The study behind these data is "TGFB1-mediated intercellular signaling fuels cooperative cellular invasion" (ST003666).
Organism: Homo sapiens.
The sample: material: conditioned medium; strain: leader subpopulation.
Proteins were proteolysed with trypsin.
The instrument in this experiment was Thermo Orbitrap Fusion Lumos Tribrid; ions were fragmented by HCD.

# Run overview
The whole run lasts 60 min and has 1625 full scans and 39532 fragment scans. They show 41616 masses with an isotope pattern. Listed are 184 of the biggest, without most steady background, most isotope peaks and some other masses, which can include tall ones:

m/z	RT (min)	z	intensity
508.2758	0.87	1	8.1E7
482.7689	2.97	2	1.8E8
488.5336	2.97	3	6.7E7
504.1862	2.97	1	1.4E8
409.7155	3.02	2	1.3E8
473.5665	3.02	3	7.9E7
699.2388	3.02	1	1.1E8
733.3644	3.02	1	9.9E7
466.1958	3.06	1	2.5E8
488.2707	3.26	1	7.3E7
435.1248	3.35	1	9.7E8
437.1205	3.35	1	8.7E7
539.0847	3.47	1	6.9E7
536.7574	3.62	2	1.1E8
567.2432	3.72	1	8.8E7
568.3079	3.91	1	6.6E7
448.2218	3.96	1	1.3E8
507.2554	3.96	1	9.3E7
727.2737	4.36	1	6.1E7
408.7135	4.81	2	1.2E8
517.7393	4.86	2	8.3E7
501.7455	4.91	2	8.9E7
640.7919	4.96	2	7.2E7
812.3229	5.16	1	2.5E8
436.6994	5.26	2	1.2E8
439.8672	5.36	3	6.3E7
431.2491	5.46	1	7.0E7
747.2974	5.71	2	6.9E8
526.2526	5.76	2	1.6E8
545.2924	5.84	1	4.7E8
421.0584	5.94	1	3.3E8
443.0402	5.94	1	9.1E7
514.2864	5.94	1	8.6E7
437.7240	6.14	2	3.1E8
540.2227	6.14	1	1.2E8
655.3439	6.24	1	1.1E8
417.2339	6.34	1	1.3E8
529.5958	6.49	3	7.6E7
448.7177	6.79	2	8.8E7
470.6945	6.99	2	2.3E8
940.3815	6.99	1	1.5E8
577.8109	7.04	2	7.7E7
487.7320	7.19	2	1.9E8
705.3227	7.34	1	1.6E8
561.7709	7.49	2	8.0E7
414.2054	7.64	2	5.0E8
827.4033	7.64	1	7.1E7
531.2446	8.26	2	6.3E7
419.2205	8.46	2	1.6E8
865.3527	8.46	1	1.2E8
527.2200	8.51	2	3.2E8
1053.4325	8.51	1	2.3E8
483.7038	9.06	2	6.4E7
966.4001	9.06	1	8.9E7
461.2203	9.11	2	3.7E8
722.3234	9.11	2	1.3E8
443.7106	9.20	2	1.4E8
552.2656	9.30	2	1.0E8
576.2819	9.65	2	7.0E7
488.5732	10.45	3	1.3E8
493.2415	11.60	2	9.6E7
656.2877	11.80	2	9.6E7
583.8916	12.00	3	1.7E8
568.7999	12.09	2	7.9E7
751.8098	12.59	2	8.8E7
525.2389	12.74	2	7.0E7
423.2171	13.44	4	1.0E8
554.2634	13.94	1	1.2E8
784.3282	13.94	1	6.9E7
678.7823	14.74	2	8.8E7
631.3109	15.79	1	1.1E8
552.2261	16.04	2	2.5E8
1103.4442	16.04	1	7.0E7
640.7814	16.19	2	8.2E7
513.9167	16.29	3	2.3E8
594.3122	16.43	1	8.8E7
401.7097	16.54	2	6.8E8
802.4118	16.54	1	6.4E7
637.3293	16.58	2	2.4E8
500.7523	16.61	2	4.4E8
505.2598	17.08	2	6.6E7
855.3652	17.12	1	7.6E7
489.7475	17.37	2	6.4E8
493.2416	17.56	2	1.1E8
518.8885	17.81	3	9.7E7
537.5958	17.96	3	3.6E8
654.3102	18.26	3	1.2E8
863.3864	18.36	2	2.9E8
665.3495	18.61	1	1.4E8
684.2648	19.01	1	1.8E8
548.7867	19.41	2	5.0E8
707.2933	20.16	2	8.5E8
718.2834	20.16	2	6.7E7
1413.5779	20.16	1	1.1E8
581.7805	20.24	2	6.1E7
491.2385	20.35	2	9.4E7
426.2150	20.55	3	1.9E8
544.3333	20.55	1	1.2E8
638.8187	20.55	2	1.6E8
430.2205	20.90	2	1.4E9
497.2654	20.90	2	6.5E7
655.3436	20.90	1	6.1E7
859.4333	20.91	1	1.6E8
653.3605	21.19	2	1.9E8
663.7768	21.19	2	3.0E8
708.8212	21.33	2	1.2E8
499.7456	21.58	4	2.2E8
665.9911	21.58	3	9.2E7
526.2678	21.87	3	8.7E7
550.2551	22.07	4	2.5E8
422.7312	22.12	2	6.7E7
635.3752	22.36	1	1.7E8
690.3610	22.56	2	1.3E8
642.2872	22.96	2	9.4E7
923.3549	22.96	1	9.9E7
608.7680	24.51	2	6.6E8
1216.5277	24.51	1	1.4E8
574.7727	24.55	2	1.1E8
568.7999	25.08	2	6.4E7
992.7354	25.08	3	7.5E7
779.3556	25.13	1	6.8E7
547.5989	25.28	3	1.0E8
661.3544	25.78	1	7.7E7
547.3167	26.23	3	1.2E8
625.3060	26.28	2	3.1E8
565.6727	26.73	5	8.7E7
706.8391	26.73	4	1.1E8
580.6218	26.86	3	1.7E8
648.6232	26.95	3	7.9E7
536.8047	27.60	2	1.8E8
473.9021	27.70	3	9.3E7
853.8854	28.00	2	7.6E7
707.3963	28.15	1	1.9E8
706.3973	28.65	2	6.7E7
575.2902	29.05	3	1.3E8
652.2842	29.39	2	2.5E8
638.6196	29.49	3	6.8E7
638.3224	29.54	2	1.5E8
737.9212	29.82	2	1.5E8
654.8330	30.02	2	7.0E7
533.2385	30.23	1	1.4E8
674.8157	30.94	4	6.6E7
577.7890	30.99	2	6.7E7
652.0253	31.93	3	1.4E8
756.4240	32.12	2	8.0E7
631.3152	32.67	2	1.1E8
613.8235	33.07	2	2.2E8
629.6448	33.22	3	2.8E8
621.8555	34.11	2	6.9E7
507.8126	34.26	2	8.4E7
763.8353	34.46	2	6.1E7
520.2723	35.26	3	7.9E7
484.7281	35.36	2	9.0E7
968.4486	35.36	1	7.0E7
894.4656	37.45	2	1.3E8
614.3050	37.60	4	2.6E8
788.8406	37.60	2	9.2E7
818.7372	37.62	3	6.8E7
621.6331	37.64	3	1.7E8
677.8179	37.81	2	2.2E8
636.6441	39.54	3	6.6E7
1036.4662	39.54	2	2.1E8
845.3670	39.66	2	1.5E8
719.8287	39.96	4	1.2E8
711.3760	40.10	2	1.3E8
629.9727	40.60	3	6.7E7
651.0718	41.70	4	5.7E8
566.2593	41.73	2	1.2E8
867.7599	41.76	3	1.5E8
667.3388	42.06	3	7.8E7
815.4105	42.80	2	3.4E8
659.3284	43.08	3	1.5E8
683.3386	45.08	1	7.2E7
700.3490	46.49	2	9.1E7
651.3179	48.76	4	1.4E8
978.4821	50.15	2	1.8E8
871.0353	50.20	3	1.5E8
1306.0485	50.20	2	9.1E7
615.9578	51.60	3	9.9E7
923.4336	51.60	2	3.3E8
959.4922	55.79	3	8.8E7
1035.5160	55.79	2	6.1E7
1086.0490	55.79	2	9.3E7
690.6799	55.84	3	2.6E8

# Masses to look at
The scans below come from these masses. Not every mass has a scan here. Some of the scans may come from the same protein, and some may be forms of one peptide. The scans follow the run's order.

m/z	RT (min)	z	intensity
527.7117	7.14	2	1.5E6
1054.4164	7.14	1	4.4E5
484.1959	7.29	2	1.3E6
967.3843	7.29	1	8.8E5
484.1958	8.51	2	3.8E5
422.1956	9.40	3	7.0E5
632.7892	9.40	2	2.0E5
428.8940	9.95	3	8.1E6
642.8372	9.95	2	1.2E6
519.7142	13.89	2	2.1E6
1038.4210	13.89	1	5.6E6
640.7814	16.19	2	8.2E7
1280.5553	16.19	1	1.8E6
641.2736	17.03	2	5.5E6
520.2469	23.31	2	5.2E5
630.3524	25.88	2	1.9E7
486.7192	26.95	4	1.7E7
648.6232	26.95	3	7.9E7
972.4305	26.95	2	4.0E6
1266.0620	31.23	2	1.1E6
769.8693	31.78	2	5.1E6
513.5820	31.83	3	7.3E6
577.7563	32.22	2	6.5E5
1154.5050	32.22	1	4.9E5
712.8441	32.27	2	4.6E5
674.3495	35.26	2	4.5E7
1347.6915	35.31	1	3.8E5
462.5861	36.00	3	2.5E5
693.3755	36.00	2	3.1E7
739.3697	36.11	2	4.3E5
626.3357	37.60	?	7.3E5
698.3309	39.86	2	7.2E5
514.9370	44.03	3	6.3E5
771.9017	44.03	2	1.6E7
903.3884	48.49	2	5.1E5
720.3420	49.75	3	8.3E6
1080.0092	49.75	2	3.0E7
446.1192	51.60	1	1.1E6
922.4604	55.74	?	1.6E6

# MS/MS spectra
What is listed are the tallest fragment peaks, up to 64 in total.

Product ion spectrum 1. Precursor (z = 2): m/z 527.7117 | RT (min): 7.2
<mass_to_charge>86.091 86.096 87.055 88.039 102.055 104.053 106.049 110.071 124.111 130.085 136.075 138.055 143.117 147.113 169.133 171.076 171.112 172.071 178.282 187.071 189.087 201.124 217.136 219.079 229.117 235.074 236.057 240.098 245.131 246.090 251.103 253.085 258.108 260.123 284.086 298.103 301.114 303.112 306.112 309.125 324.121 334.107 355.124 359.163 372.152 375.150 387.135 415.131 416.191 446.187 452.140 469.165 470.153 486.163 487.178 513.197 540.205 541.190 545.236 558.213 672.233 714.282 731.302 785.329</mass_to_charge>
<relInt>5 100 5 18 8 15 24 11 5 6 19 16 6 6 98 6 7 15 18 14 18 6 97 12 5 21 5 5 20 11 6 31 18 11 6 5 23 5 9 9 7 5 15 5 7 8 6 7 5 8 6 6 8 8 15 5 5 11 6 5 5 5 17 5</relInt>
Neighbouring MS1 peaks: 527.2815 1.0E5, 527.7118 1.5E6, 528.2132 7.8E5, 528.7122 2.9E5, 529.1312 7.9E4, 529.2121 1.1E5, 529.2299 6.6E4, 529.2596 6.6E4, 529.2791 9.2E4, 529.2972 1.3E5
Assignment: IMNGEADAM[Oxidation]S
ID confidence: 99%
Protein: Serotransferrin (TF, P02787)
Ions assigned: imm(L/I) 86.096, imm(N) 87.055, y1-H2O 88.039, imm(E) 102.055, imm(M) 104.053, y1 106.049, internal NG 172.071, internal GE 187.071, y2-CH4SO 189.087, a2 217.136, internal AM[Oxidation] 219.079, y2-H2O 235.074, internal GEA-H2O 240.098, b2 245.131, internal MN 246.090, y2 253.085, internal GEA 258.108, y3-CH4SO 260.123, internal NGE 301.114, internal MNG 303.112, y3-H2O 306.112, y3 324.121, internal DAM[Oxidation] 334.107, internal NGEA 372.152, y4-CH4SO 375.150, b4 416.191, y5-CH4SO 446.187, b5 545.236, b7 731.302

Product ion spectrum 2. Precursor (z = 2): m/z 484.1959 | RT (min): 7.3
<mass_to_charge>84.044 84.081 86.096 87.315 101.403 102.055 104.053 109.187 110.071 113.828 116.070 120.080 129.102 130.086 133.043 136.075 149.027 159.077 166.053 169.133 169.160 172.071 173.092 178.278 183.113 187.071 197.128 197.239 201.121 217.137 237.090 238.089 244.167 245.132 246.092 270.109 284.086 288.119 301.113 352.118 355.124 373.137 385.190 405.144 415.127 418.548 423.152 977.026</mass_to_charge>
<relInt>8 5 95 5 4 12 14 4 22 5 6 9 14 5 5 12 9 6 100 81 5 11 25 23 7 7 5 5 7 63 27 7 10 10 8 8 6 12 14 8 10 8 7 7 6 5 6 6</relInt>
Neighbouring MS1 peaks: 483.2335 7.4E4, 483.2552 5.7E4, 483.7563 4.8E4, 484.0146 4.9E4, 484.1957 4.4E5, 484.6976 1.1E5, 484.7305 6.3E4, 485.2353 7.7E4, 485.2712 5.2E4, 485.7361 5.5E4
Against scan 1, the neutral mass is about 87.03 Da lighter. Recurring here: that scan's b2. Shifted by that mass: scan 1's y2 to 166.053 (y1 here), y3 to 237.090 (y2 here).
Assignment: IMNGEADAM[Oxidation]
ID confidence: 99%
Protein: Serotransferrin (TF, P02787)
Ions assigned: imm(E-H2O) 84.044, imm(L/I) 86.096, imm(E) 102.055, imm(M) 104.053, internal GE-CO 159.077, y1 166.053, internal NG 172.071, y2-CH4SO 173.092, internal GE 187.071, a2 217.137, y2 237.090, b2 245.132, internal MN 246.092, y3-CH4SO 288.119, internal NGE 301.113, y3 352.118, internal GEAD 373.137, y4-H2O 405.144, y4 423.152

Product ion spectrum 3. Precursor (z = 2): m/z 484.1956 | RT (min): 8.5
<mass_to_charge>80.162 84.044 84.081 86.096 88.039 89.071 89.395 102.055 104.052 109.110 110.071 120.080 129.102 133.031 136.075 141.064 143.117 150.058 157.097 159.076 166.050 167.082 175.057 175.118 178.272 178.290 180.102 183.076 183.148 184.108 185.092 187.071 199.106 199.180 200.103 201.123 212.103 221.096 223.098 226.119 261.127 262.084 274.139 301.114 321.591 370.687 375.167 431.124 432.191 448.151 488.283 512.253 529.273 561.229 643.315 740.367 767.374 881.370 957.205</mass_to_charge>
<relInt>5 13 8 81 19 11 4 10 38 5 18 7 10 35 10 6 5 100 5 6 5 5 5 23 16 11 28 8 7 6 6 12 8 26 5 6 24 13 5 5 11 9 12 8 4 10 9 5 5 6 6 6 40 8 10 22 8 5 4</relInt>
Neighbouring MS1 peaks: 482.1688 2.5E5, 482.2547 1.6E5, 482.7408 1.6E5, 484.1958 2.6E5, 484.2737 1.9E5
Assignment: IM[Oxidation]NGEADAM
ID confidence: 99%
Protein: Serotransferrin (TF, P02787)
Ions assigned: imm(E-H2O) 84.044, imm(L/I) 86.096, imm(D) 88.039, imm(E) 102.055, imm(M) 104.052, y1 150.058, y2 221.096, b2 261.127, internal NGE 301.114, b3 375.167, b4 432.191, internal M[Oxidation]NGE 448.151, b5 561.229

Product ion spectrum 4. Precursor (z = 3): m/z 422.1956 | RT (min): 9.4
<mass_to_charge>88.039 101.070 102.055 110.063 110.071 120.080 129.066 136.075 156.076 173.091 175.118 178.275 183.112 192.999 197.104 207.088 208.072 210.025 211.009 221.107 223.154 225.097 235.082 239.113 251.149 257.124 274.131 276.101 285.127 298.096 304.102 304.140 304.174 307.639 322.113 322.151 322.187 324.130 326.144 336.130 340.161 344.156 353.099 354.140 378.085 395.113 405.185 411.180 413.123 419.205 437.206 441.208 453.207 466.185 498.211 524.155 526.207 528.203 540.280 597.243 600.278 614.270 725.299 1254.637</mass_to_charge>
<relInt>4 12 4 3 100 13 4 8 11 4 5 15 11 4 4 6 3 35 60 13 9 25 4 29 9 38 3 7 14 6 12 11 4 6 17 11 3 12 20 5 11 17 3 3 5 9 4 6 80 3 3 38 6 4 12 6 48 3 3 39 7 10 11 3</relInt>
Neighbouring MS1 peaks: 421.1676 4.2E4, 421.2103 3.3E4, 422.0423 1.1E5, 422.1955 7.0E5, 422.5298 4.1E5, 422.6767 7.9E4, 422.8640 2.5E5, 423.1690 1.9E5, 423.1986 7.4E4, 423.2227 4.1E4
Assignment: DC[Carbamidomethyl]HLAQVPSHT
ID confidence: 99%
Protein: Serotransferrin (TF, P02787)
Ions assigned: a1 88.039, imm(Q) 101.070, y1-H2O 102.055, imm(H) 110.071, y2²⁺ 129.066, internal SH-CO 197.104, internal SH-H2O 207.088, y4²⁺ 221.107, internal HL-CO 223.154, internal SH 225.097, y2-H2O 239.113, internal HL 251.149, y2 257.124, internal C[Carbamidomethyl]H 298.096, internal PSH-H2O 304.140, internal PSH 322.151, internal HLA 322.187, y3-H2O 326.144, y3 344.156, b3-H2O 395.113, internal C[Carbamidomethyl]HL 411.180, b3 413.123, y4 441.208, a4 498.211, b4 526.207, y5 540.280, b5 597.243, b6 725.299

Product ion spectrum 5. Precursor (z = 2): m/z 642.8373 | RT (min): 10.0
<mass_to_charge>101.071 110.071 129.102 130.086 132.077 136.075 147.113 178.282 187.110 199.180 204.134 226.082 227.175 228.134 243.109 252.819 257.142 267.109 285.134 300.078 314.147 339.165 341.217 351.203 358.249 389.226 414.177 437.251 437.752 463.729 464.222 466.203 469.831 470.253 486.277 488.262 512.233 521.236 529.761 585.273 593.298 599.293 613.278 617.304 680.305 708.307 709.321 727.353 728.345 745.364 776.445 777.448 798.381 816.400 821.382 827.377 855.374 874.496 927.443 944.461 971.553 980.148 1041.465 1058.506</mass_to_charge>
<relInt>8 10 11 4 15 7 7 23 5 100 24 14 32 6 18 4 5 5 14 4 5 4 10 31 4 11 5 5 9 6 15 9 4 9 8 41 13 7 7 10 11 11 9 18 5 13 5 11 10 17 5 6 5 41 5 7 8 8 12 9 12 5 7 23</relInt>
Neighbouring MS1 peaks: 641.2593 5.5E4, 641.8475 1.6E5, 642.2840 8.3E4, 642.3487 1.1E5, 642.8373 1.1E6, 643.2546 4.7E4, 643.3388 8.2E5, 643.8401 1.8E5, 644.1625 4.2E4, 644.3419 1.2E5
Assignment: LLNQAQEHFGK
ID confidence: 99%
Protein: Serotransferrin (TF, P02787)
Ions assigned: imm(Q) 101.071, imm(H) 110.071, y1-H2O 129.102, y1-NH3 130.086, y1 147.113, y2-NH3 187.110, a2 199.180, y2 204.134, b2 227.175, internal LN 228.134, internal NQ 243.109, internal EH 267.109, internal HF 285.134, internal NQA 314.147, b3 341.217, y3 351.203, internal EHF 414.177, y8-H2O²⁺ 463.729, y8-NH3²⁺ 464.222, internal AQEH 466.203, y4-H2O 470.253, y4 488.262, y9-NH3²⁺ 521.236, y5-H2O 599.293, y5 617.304, y6-H2O 727.353, y6 745.364, y7-H2O 798.381, y7 816.400, y8 944.461, y9-NH3 1041.465, y9 1058.506

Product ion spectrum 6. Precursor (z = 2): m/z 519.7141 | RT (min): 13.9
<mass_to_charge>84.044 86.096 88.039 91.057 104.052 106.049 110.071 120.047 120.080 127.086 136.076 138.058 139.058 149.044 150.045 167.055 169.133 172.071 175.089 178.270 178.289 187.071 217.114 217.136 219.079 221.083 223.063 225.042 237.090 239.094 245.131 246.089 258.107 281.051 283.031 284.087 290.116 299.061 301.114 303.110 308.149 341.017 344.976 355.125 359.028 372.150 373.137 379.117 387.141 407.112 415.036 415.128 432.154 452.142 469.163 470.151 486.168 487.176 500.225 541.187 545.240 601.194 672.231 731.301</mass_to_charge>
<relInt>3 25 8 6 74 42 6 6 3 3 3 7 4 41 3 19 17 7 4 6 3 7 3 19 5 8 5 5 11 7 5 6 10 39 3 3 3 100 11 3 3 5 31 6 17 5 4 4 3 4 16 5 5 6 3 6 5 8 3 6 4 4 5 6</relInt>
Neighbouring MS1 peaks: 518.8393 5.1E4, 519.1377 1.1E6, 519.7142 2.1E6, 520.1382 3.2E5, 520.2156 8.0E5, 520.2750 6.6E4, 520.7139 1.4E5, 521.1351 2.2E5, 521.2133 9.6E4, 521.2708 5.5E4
Against scan 1, this peptide measures about 16.00 Da lighter. The peaks in common include scan 1's b2, b5, b7 and y1. Moved by the same mass: scan 1's y2 to 237.090.
Assignment: IMNGEADAMS
ID confidence: 99%
Protein: Serotransferrin (TF, P02787)
Ions assigned: imm(E-H2O) 84.044, imm(L/I) 86.096, y1-H2O 88.039, imm(M) 104.052, y1 106.049, a2 217.136, y2-H2O 219.079, y2 237.090, b2 245.131, internal GEA 258.107, y3-H2O 290.116, internal NGE 301.114, internal MNG 303.110, internal NGEA 372.150, internal GEAD 373.137, internal MNGE 432.154, b5 545.240, b7 731.301

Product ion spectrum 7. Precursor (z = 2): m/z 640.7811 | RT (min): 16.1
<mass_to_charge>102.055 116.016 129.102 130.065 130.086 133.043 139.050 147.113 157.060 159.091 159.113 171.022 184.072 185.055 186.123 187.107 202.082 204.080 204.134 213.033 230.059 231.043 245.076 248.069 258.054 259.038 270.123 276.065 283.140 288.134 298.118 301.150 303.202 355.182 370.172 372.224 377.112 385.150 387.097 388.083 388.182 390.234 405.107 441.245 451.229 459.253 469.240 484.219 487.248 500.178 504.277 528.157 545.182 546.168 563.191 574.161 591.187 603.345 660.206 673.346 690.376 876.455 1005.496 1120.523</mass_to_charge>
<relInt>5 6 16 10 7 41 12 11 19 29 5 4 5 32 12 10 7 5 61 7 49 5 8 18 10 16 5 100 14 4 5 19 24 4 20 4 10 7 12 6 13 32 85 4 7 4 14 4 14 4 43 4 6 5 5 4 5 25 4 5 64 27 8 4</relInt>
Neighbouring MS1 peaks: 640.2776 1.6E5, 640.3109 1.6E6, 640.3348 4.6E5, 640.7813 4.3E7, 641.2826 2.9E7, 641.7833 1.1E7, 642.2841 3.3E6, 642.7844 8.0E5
Assignment: C[Carbamidomethyl]DEWSVNSVGK
ID confidence: 99%
Protein: Serotransferrin (TF, P02787)
Ions assigned: imm(E) 102.055, y1-H2O 129.102, y1-NH3 130.086, a1 133.043, y1 147.113, imm(W) 159.091, internal NS-H2O 184.072, y2-H2O 186.123, y2-NH3 187.107, internal NS 202.082, y2 204.134, internal DE 245.076, a2 248.069, b2-H2O 258.054, b2 276.065, internal SVN-H2O 283.140, internal SVN 301.150, y3 303.202, y4-H2O 372.224, a3 377.112, b3-H2O 387.097, internal SVNS 388.182, y4 390.234, b3 405.107, y5-NH3 487.248, y5 504.277, a4 563.191, b4 591.187, y6 603.345, b5-H2O 660.206, y7-NH3 673.346, y7 690.376, y8 876.455, y9 1005.496, y10 1120.523

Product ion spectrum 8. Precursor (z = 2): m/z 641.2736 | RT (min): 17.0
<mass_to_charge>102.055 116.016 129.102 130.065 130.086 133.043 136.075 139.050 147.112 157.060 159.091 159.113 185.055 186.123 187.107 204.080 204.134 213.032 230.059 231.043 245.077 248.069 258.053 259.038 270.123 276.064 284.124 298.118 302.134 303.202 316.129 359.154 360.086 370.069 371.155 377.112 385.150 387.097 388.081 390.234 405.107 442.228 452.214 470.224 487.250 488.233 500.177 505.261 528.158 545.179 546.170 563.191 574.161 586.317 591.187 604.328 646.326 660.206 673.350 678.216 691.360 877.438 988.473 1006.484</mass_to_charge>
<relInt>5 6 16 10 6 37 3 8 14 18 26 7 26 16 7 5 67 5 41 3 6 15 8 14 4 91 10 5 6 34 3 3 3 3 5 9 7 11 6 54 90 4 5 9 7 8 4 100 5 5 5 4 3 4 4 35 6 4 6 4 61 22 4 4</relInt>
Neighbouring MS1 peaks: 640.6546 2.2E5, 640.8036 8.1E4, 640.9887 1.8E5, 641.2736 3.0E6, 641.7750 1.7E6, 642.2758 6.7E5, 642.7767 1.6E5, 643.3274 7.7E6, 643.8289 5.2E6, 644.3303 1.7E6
Against scan 7, this peptide measures about 0.98 Da heavier. Recurring here: scan 7's b2, b3, b4, y1, y2, y3 and y4. Shifted by that mass: that scan's y5 to 505.261, y6 to 604.328, y7 to 691.360, y8 to 877.438, y9 to 1006.484.
Assignment: C[Carbamidomethyl]DEWSVN[Deamidated]SVGK
ID confidence: 99%
Protein: Serotransferrin (TF, P02787)
Ions assigned: imm(E) 102.055, y1-H2O 129.102, y1-NH3 130.086, a1 133.043, y1 147.112, imm(W) 159.091, y2-H2O 186.123, y2-NH3 187.107, y2 204.134, internal DE 245.077, a2 248.069, b2-H2O 258.053, b2 276.064, internal SVN[Deamidated]-H2O 284.124, internal EW-H2O 298.118, internal SVN[Deamidated] 302.134, y3 303.202, internal EW 316.129, internal N[Deamidated]SVG 359.154, a3 377.112, b3-H2O 387.097, y4 390.234, b3 405.107, y5-H2O 487.250, y5-NH3 488.233, y5 505.261, a4 563.191, y6-H2O 586.317, b4 591.187, y6 604.328, b5-H2O 660.206, y7-H2O 673.350, b5 678.216, y7 691.360, y8 877.438, y9-H2O 988.473, y9 1006.484

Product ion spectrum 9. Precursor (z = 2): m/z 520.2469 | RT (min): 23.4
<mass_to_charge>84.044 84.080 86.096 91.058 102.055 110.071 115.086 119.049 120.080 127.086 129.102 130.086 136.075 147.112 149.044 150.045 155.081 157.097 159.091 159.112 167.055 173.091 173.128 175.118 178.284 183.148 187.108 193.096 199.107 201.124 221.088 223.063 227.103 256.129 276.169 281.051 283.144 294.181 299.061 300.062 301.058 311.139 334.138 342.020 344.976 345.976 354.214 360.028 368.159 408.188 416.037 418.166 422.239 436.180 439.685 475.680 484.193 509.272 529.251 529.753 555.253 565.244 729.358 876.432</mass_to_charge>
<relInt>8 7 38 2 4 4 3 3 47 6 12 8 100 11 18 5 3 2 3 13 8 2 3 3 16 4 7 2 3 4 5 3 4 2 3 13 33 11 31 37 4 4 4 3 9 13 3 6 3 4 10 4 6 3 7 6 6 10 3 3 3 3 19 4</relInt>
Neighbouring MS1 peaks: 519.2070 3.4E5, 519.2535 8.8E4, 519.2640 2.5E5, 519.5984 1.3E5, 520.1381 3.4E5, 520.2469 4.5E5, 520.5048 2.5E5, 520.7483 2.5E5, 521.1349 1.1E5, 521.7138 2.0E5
Assignment: YFGYSGAFK
ID confidence: 99%
Protein: Serotransferrin (TF, P02787)
Ions assigned: imm(K-NH3) 84.080, imm(F) 120.080, y1-H2O 129.102, y1-NH3 130.086, imm(Y) 136.075, y1 147.112, y2-H2O 276.169, a2 283.144, y2 294.181, b2 311.139, b3 368.159, y4 422.239, y5 509.272, y7 729.358, y8 876.432

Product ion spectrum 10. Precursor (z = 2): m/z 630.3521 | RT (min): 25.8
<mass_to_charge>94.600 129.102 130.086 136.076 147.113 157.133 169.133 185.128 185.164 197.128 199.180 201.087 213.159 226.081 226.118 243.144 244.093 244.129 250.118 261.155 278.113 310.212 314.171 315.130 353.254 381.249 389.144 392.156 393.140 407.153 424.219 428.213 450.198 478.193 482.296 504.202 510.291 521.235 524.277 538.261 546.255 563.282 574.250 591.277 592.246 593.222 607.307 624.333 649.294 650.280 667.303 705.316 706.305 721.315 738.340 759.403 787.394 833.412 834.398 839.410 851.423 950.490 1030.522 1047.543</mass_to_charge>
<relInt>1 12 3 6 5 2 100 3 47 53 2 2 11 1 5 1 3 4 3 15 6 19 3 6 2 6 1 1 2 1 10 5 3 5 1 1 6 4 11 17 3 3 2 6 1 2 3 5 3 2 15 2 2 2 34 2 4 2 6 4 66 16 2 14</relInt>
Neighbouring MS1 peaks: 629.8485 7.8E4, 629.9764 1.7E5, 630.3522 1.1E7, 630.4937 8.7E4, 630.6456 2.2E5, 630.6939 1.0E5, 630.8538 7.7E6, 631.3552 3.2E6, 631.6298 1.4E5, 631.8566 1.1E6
Assignment: LVPVLAENYNK
ID confidence: 99%
Protein: Serotransferrin (TF, P02787)
Ions assigned: y1-H2O 129.102, y1-NH3 130.086, imm(Y) 136.076, y1 147.113, internal LA-CO 157.133, internal VP-CO 169.133, internal LA 185.128, a2 185.164, internal VP 197.128, internal AE 201.087, b2 213.159, internal EN-H2O 226.081, y2-H2O 243.144, internal EN 244.093, y2-NH3 244.129, internal NY-CO 250.118, y2 261.155, internal NY 278.113, b3 310.212, internal LAE 314.171, internal AEN 315.130, internal PVLA 381.249, internal ENY-H2O 389.144, internal NYN 392.156, internal ENY 407.153, y3 424.219, internal LAEN 428.213, internal AENY 478.193, internal PVLAE 510.291, y4-NH3 521.235, y9²⁺ 524.277, y4 538.261, internal PVLAEN 624.333, y5-H2O 649.294, y5-NH3 650.280, y5 667.303, y6-NH3 721.315, y6 738.340, y7-H2O 833.412, y7-NH3 834.398, y7 851.423, y8 950.490, y9-NH3 1030.522, y9 1047.543

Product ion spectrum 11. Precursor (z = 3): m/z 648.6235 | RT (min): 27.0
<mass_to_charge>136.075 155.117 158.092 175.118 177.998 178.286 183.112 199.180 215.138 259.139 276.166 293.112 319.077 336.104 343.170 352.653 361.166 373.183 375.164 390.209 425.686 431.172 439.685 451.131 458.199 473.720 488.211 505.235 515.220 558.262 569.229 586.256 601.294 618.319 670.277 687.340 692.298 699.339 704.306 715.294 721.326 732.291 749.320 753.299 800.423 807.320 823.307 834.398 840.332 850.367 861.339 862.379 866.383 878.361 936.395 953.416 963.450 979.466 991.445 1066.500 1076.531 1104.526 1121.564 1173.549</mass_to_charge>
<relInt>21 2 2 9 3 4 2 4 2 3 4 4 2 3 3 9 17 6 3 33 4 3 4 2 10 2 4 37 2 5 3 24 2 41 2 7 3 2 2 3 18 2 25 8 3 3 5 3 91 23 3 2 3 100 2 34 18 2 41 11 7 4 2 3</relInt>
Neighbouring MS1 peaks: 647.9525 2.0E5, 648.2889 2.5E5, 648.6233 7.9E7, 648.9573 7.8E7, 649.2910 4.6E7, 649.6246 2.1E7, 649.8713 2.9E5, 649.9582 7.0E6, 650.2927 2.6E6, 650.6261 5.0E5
Assignment: ADRDQYELLC[Cysteinyl]LDNTR
ID confidence: 90%
Protein: Serotransferrin (TF, P02787)
Ions assigned: imm(Y) 136.075, y1-NH3 158.092, y1 175.118, y2-NH3 259.139, y2 276.166, internal YE 293.112, internal LC[Cysteinyl] 336.104, b3 343.170, y3-NH3 373.183, b6²⁺ 375.164, y3 390.209, b7-NH3²⁺ 431.172, b7²⁺ 439.685, internal C[Cysteinyl]LD 451.131, b4 458.199, y4-NH3 488.211, y4 505.235, internal DRDQ 515.220, a5 558.262, b5-NH3 569.229, b5 586.256, y5-NH3 601.294, y5 618.319, a6 721.326, b6-NH3 732.291, b6 749.320, y6-NH3 823.307, y6 840.332, a7 850.367, b7-NH3 861.339, b7 878.361, y7-NH3 936.395, y7 953.416, a8 963.450, b8 991.445, y8 1066.500, a9 1076.531, b9 1104.526

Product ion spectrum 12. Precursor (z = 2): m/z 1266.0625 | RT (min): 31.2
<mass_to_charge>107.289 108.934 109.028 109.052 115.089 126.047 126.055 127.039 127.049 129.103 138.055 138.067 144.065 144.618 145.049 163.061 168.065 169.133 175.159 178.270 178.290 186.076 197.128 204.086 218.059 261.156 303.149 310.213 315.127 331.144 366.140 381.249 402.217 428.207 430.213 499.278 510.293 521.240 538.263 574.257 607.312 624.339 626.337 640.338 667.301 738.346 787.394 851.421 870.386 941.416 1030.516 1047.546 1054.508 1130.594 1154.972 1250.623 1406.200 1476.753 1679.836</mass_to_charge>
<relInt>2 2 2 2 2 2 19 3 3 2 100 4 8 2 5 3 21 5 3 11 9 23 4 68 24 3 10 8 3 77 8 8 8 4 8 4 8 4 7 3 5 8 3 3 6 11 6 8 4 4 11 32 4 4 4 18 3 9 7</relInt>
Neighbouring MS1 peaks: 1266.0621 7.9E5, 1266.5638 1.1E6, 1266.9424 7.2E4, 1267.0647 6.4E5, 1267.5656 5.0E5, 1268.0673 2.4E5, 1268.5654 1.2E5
Assignment: C[Carbamidomethyl]GLVPVLAENYN[Glycan:HexNAc2Hex4]K
ID confidence: 90%
Protein: Serotransferrin (TF, P02787)
Ions assigned: y1-H2O 129.103, ox HexNAc fragment 138.055, ox HexNAc fragment 144.065, ox HexNAc-2H2O 168.065, internal VP-CO 169.133, ox HexNAc-H2O 186.076, internal VP 197.128, ox HexNAc 204.086, b2 218.059, y2 261.156, a3 303.149, internal LVP 310.213, internal AEN 315.127, b3 331.144, ox HexHexNAc 366.140, internal PVLA 381.249, a4 402.217, b4 430.213, internal PVLAE 510.293, y4-NH3 521.240, y4 538.263, internal PVLAEN 624.339, b6 626.337, y5 667.301, y6 738.346, y7 851.421, y9-NH3 1030.516, y9 1047.546, Y0 1476.753, Y1 1679.836

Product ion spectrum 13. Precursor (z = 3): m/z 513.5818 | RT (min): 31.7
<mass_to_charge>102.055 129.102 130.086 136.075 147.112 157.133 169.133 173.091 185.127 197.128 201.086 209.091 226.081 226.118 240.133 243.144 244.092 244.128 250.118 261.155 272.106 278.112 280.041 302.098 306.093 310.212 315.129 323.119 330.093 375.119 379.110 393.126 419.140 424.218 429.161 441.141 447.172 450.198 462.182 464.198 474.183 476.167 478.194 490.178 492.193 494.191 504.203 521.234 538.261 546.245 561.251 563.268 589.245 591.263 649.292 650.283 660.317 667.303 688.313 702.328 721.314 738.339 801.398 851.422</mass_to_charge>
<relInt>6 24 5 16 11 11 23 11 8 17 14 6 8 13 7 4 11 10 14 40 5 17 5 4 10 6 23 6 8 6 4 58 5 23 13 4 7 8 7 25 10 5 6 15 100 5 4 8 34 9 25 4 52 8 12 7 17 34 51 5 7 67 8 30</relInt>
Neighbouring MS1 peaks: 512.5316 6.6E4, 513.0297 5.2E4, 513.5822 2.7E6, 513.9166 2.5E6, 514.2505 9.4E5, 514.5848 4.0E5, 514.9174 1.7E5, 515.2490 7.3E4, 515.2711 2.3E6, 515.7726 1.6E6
Relative to scan 10, this peptide measures about 279.03 Da heavier. The peaks in common include scan 10's y1, y2, y3, y4, y5, y6 and y7. Moved by the same mass: that scan's b2 to 492.193 (b4 here), b3 to 589.245 (b5 here).
Assignment: C[Cysteinyl]GLVPVLAENYNK
ID confidence: 85%
Lower-ranked matches: something else, probability 15%
Protein: Serotransferrin (TF, P02787)
Ions assigned: imm(E) 102.055, y1-H2O 129.102, y1-NH3 130.086, imm(Y) 136.075, y1 147.112, internal LA-CO 157.133, internal VP-CO 169.133, internal AE-CO 173.091, internal LA 185.127, internal VP 197.128, internal AE 201.086, internal EN-H2O 226.081, y2-H2O 243.144, internal EN 244.092, y2-NH3 244.128, internal NY-CO 250.118, y2 261.155, internal NY 278.112, b2 280.041, internal LVP 310.212, internal AEN 315.129, b3 393.126, y3 424.218, a4 464.198, b4-H2O 474.183, internal AENY 478.194, b4 492.193, y4-NH3 521.234, y4 538.261, a5 561.251, b5 589.245, y5-H2O 649.292, a6 660.317, y5 667.303, b6 688.313, y6-NH3 721.314, y6 738.339, b7 801.398, y7 851.422

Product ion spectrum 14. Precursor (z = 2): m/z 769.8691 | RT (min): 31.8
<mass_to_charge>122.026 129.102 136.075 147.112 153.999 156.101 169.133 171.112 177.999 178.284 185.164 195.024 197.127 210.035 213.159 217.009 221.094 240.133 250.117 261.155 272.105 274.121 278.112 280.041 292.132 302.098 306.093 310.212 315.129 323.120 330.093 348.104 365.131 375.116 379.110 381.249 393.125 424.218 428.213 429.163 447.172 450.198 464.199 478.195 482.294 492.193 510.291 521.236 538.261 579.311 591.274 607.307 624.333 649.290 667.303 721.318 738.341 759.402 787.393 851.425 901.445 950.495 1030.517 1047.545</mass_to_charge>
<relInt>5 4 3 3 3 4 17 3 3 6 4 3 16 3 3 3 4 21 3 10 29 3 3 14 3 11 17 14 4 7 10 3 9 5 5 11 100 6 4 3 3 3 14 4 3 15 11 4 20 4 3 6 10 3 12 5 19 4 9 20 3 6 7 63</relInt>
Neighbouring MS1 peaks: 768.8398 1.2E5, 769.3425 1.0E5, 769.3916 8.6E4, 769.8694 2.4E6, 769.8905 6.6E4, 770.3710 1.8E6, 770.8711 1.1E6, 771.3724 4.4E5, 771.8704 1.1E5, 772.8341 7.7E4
Same neutral mass as scan 13, at another charge and at about the same time. Recurring here: that scan's b4, y1, y2, y3, y4, y5, y6 and y7.
Assignment: C[Cysteinyl]GLVPVLAENYNK
ID confidence: 85%
Lower-ranked matches: something else, probability 15%
Protein: Serotransferrin (TF, P02787)
Ions assigned: y1-H2O 129.102, imm(Y) 136.075, y1 147.112, internal VP-CO 169.133, internal GL 171.112, internal LV-CO 185.164, a1 195.024, internal VP 197.127, internal LV 213.159, internal NY-CO 250.117, y2 261.155, internal NY 278.112, b2 280.041, internal LVP 310.212, internal AEN 315.129, a3 365.131, b3-H2O 375.116, internal PVLA 381.249, b3 393.125, y3 424.218, internal LAEN 428.213, a4 464.199, internal AENY 478.195, b4 492.193, internal PVLAE 510.291, y4-NH3 521.236, y4 538.261, internal PVLAEN 624.333, y5-H2O 649.290, y5 667.303, y6-NH3 721.318, y6 738.341, y7 851.425, y8 950.495, y9-NH3 1030.517, y9 1047.545

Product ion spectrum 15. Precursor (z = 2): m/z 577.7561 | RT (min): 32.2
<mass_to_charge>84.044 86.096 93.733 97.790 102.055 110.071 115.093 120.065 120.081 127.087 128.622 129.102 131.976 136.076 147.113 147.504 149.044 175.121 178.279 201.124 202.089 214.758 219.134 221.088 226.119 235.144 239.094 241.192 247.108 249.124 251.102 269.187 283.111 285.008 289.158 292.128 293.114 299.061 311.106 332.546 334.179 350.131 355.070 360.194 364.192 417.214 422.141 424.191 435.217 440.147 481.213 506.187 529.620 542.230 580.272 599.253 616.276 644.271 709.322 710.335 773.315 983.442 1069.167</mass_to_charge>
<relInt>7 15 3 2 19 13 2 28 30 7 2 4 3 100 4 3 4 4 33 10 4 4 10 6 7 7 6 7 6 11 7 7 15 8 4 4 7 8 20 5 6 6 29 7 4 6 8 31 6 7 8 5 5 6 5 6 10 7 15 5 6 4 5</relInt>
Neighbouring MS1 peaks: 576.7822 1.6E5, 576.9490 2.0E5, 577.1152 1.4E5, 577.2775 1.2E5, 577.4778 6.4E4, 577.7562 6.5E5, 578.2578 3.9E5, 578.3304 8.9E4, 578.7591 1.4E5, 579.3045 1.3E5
Assignment: M[Oxidation]YLGYEYVT
ID confidence: 99%
Protein: Serotransferrin (TF, P02787)
Ions assigned: imm(E-H2O) 84.044, imm(L/I) 86.096, y1-H2O 102.055, y1 120.065, imm(Y) 136.076, y2-H2O 201.124, y2 219.134, b2-CH4SO 247.108, a2 283.111, internal YE 293.114, b2 311.106, internal YLG 334.179, internal GYE 350.131, b3-CH4SO 360.194, b4-CH4SO 417.214, b3 424.191, b4 481.213, b5-CH4SO 580.272, a5 616.276, b5 644.271, b6-CH4SO 709.322, b6 773.315

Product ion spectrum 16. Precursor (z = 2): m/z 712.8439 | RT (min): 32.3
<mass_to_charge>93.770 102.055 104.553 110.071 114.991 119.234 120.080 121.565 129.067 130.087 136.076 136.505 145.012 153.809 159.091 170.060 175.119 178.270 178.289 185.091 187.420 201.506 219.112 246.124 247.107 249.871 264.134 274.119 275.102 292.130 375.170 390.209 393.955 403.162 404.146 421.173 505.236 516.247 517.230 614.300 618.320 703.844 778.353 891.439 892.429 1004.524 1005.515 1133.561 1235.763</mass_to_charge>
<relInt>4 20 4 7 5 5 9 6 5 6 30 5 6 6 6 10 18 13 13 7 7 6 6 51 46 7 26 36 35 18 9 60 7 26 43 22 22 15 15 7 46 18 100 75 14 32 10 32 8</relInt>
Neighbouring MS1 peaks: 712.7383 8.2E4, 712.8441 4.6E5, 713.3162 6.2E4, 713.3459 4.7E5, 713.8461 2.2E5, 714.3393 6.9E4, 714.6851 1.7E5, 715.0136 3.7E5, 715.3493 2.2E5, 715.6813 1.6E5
Relative to scan 11, the neutral mass is about 519.18 Da lighter. The peaks in common include scan 11's y1, y3, y4 and y5.
Assignment: QYELLC[Carbamidomethyl]LDNTR
ID confidence: 99%
Protein: Serotransferrin (TF, P02787)
Ions assigned: imm(E) 102.055, imm(Y) 136.076, y1 175.119, a2 264.134, b2-H2O 274.119, b2-NH3 275.102, b2 292.130, y3 390.209, b3-H2O 403.162, b3-NH3 404.146, b3 421.173, y4 505.236, b4-H2O 516.247, b4-NH3 517.230, y5 618.320, prec-H2O²⁺ 703.844, y6 778.353, y7 891.439, y8 1004.524, y9 1133.561

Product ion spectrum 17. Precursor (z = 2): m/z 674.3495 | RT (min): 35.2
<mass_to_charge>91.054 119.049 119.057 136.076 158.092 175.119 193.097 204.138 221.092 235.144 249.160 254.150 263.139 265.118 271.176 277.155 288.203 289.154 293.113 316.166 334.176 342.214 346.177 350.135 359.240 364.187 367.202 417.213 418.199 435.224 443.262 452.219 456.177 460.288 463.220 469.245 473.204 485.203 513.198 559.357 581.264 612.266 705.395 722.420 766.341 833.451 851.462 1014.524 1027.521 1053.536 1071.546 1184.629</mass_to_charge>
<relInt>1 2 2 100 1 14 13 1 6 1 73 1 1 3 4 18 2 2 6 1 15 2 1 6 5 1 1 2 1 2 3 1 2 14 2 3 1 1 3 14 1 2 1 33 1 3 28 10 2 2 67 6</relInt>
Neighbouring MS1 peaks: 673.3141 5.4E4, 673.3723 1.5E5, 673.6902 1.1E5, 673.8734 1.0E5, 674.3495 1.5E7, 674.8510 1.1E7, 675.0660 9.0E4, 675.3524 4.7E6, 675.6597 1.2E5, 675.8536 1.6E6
Assignment: YLGYEYVTAIR
ID confidence: 99%
Protein: Serotransferrin (TF, P02787)
Ions assigned: imm(Y) 136.076, y1-NH3 158.092, y1 175.119, internal GY-CO 193.097, internal GY 221.092, internal YV-CO 235.144, a2 249.160, internal YV 263.139, internal YE-CO 265.118, y2-NH3 271.176, b2 277.155, y2 288.203, internal YE 293.113, b3-H2O 316.166, b3 334.176, y3-NH3 342.214, internal YVT-H2O 346.177, internal GYE 350.135, y3 359.240, internal YVT 364.187, internal YVTA 435.224, y4-NH3 443.262, internal YEY 456.177, y4 460.288, internal LGYE 463.220, internal GYEY 513.198, y5 559.357, y6-NH3 705.395, y6 722.420, y7-H2O 833.451, y7 851.462, y8 1014.524, y9-H2O 1053.536, y9 1071.546, y10 1184.629

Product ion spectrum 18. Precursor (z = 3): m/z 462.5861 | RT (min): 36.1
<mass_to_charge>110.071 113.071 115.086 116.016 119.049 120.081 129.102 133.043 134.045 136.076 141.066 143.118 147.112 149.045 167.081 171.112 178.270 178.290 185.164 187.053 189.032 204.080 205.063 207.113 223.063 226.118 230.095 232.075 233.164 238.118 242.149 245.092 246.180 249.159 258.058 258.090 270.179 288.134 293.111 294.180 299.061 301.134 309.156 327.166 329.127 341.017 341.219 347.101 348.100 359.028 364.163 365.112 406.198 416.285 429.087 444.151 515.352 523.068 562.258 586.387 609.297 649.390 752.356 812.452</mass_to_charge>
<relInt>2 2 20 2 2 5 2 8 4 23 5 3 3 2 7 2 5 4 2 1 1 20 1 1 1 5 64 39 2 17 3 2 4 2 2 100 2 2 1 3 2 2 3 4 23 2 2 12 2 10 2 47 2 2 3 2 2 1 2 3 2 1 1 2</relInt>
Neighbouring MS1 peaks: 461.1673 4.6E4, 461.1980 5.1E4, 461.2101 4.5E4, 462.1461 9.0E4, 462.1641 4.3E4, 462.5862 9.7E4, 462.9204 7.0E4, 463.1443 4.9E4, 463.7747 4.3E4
Assignment: PQTFYYAVAVVK
ID confidence: 85%
Lower-ranked matches: something else, probability 15%
Protein: Serotransferrin (TF, P02787)
Ions assigned: imm(F) 120.081, y1-H2O 129.102, imm(Y) 136.076, y1 147.112, b2 226.118, y2 246.180, b3-H2O 309.156, b3 327.166, y4 416.285, y5 515.352, y6 586.387

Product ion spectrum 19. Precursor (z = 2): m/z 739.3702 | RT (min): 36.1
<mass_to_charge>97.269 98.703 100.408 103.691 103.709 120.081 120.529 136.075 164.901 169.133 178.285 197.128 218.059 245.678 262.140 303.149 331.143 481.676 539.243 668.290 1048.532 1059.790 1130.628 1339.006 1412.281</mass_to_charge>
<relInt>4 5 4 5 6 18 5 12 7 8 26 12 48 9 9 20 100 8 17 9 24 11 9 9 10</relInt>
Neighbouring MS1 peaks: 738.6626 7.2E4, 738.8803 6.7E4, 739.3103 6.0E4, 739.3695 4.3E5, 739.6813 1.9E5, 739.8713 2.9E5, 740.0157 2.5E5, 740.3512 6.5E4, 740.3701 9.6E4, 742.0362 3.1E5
Assignment: C[Carbamidomethyl]GLVPVLAENYN[Deamidated]K
ID confidence: 90%
Lower-ranked matches: C[Carbamidomethyl]GLVPVLAEN[Deamidated]YNK, probability 5%
These differ only in where the modification sits.
Protein: Serotransferrin (TF, P02787)
Ions assigned (top candidate): imm(Y) 136.075, internal VP-CO 169.133, internal VP 197.128, b2 218.059, y2 262.140, a3 303.149, b3 331.143, y4 539.243, y5 668.290, y9 1048.532

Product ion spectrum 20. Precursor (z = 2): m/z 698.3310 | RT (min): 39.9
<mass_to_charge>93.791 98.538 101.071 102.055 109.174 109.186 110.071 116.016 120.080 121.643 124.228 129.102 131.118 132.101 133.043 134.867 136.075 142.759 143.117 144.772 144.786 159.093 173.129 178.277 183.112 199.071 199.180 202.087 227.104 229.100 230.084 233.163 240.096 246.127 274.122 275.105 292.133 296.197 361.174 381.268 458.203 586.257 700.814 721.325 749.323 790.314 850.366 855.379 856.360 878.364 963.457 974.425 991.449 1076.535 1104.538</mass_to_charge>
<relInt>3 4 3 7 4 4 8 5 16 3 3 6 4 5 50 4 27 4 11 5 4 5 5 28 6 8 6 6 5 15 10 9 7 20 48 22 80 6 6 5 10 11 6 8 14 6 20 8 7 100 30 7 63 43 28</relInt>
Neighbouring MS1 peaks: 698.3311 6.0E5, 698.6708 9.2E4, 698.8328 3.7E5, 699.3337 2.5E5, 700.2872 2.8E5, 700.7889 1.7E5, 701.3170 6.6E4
Against scan 11, the neutral mass is about 548.20 Da lighter. Recurring here: that scan's b4, b5, b6, b7, b8 and b9. Moved by the same mass: that scan's y6 to 292.133 (y2 here).
Assignment: ADRDQYELLC[Carbamidomethyl]L
ID confidence: 99%
Protein: Serotransferrin (TF, P02787)
Ions assigned: imm(Q) 101.071, imm(E) 102.055, y1 132.101, imm(C(cam)) 133.043, imm(Y) 136.075, y2-H2O 274.122, y2 292.133, b4 458.203, b5 586.257, a6 721.325, b6 749.323, a7 850.366, b7 878.364, a8 963.457, b8-NH3 974.425, b8 991.449, a9 1076.535, b9 1104.538

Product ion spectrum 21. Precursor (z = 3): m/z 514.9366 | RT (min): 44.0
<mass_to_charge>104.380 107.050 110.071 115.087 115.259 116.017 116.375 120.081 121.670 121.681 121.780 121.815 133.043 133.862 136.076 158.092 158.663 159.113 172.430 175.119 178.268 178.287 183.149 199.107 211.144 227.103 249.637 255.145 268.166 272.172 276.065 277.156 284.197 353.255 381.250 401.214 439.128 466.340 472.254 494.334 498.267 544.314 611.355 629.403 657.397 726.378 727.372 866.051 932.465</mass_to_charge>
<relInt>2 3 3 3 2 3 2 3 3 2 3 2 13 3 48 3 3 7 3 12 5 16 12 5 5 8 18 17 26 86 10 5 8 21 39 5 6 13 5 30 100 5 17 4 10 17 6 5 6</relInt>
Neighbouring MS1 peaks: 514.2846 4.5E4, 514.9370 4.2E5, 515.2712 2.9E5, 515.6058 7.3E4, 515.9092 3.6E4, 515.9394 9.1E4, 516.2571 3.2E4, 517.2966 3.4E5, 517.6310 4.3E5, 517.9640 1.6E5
Assignment: PIGLLYC[Carbamidomethyl]DLPEPR
ID confidence: 99%
Protein: Serotransferrin (TF, P02787)
Ions assigned: imm(C(cam)) 133.043, imm(Y) 136.076, y1-NH3 158.092, y1 175.119, a2 183.149, internal PE-CO 199.107, b2 211.144, internal PE 227.103, y4²⁺ 249.637, y2-NH3 255.145, b3 268.166, y2 272.172, internal C[Carbamidomethyl]D 276.065, internal LY 277.156, internal IGL 284.197, a4 353.255, b4 381.250, y3 401.214, internal YC[Carbamidomethyl]D 439.128, a5 466.340, b5 494.334, y4 498.267, y5 611.355, a6 629.403, b6 657.397, y6 726.378

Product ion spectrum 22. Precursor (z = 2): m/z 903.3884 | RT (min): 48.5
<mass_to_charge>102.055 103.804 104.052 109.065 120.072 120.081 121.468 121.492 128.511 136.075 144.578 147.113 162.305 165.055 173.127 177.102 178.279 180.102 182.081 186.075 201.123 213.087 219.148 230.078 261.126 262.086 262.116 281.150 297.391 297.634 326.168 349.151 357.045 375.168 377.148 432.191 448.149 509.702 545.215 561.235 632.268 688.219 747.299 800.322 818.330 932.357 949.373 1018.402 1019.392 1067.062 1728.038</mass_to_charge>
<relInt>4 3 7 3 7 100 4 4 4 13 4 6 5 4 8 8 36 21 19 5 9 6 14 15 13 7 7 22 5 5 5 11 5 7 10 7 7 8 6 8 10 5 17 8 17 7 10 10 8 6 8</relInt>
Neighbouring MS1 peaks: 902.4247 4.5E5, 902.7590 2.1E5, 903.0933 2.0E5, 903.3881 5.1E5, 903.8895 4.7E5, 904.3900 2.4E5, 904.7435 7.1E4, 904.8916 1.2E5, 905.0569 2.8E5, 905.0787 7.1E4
Compared with scan 3, the neutral mass is about 838.39 Da heavier. Recurring here: scan 3's b2, b3, b4 and b5.
Assignment: IM[Oxidation]NGEADAMSLDGGFVY
ID confidence: 99%
Protein: Serotransferrin (TF, P02787)
Ions assigned: imm(E) 102.055, imm(M) 104.052, imm(F) 120.081, imm(Y) 136.075, internal SL-CO 173.127, y1 182.081, internal SL 201.123, internal DGG 230.078, b2 261.126, internal M[Oxidation]N 262.086, internal GGF 262.116, y2 281.150, b3 375.168, internal DGGF 377.148, b4 432.191, internal M[Oxidation]NGE 448.149, b5 561.235, b6 632.268, b7 747.299, b8-H2O 800.322, b8 818.330, b9-NH3 932.357, b9 949.373, b10-H2O 1018.402, b10-NH3 1019.392

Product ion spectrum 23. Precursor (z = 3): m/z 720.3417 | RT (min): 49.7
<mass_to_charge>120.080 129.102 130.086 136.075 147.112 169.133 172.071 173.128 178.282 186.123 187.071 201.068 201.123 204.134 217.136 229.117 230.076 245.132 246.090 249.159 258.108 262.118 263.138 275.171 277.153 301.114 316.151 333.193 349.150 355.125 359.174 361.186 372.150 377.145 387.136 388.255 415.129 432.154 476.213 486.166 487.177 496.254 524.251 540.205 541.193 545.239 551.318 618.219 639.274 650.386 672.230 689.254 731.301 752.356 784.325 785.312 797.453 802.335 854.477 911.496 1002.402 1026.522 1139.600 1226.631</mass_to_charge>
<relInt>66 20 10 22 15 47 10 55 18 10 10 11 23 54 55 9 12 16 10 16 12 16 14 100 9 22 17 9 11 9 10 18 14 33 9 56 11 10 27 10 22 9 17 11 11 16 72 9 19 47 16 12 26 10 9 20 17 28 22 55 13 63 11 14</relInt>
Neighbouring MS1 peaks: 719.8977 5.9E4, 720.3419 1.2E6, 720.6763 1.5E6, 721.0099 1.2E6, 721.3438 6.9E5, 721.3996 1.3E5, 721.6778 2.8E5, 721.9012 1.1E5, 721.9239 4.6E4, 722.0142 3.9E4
Compared with scan 6, the neutral mass is about 1120.59 Da heavier. Recurring here: scan 6's b2, b5 and b7. Moved by the same mass: scan 6's y1 to 1226.631 (y12 here).
Assignment: IMNGEADAMSLDGGFVYIAGK
ID confidence: 99%
Protein: Serotransferrin (TF, P02787)
Ions assigned: imm(F) 120.080, y1-H2O 129.102, y1-NH3 130.086, imm(Y) 136.075, y1 147.112, internal NG 172.071, internal SL-CO 173.128, y2-H2O 186.123, internal GE 187.071, internal SL 201.123, y2 204.134, a2 217.136, internal LD 229.117, internal DGG 230.076, b2 245.132, internal MN 246.090, internal YI-CO 249.159, internal GEA 258.108, internal GGF 262.118, internal VY 263.138, y3 275.171, internal YI 277.153, internal NGE 301.114, internal SLD 316.151, b3 359.174, internal GGFV 361.186, internal NGEA 372.150, internal DGGF 377.145, y4 388.255, internal MNGE 432.154, b5 545.239, y5 551.318, y6 650.386, b7 731.301, b8-H2O 784.325, b8-NH3 785.312, y7 797.453, b8 802.335, y8 854.477, y9 911.496, b10-H2O 1002.402, y10 1026.522, y11 1139.600, y12 1226.631

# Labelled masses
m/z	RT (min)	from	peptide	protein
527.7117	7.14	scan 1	IMNGEADAM[Oxidation]S	TF
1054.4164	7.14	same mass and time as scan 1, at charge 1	IMNGEADAM[Oxidation]S	TF
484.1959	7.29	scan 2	IMNGEADAM[Oxidation]	TF
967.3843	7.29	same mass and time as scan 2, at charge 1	IMNGEADAM[Oxidation]	TF
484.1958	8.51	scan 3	IM[Oxidation]NGEADAM	TF
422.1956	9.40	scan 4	DC[Carbamidomethyl]HLAQVPSHT	TF
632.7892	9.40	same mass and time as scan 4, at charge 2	DC[Carbamidomethyl]HLAQVPSHT	TF
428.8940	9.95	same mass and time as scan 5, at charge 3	LLNQAQEHFGK	TF
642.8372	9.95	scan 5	LLNQAQEHFGK	TF
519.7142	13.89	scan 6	IMNGEADAMS	TF
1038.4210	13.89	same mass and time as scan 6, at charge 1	IMNGEADAMS	TF
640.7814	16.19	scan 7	C[Carbamidomethyl]DEWSVNSVGK	TF
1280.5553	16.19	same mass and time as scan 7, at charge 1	C[Carbamidomethyl]DEWSVNSVGK	TF
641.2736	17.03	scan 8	C[Carbamidomethyl]DEWSVN[Deamidated]SVGK	TF
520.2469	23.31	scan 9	YFGYSGAFK	TF
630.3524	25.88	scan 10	LVPVLAENYNK	TF
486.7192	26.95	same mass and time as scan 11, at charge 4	ADRDQYELLC[Cysteinyl]LDNTR	TF
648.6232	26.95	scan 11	ADRDQYELLC[Cysteinyl]LDNTR	TF
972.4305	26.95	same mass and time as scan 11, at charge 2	ADRDQYELLC[Cysteinyl]LDNTR	TF
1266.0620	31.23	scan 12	C[Carbamidomethyl]GLVPVLAENYN[Glycan:HexNAc2Hex4]K	TF
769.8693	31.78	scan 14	C[Cysteinyl]GLVPVLAENYNK	TF
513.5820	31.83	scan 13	C[Cysteinyl]GLVPVLAENYNK	TF
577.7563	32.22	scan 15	M[Oxidation]YLGYEYVT	TF
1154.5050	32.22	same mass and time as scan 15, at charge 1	M[Oxidation]YLGYEYVT	TF
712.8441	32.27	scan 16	QYELLC[Carbamidomethyl]LDNTR	TF
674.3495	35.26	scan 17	YLGYEYVTAIR	TF
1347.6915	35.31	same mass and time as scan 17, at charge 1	YLGYEYVTAIR	TF
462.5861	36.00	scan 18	PQTFYYAVAVVK	TF
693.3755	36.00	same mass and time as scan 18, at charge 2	PQTFYYAVAVVK	TF
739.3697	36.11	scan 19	C[Carbamidomethyl]GLVPVLAENYN[Deamidated]K (site uncertain)	TF
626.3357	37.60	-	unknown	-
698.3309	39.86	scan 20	ADRDQYELLC[Carbamidomethyl]L	TF
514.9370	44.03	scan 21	PIGLLYC[Carbamidomethyl]DLPEPR	TF
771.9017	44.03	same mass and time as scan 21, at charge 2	PIGLLYC[Carbamidomethyl]DLPEPR	TF
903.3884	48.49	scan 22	IM[Oxidation]NGEADAMSLDGGFVY	TF
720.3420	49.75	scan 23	IMNGEADAMSLDGGFVYIAGK	TF
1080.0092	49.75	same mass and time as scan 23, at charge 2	IMNGEADAMSLDGGFVYIAGK	TF
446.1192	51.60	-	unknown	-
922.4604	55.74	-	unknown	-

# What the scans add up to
- Scans 1, 2, 3, 4, 5, 6, 7, 8, 9, 10, 11, 12, 13, 14, 15, 16, 17, 18, 19, 20, 21, 22 and 23: 17 peptides of Serotransferrin (TF, P02787). These scans cover residues 110-121, 150-162, 204-212, 237-251, 259-269, 285-295, 332-343, 374-384 and 400-433 of its 698 residues.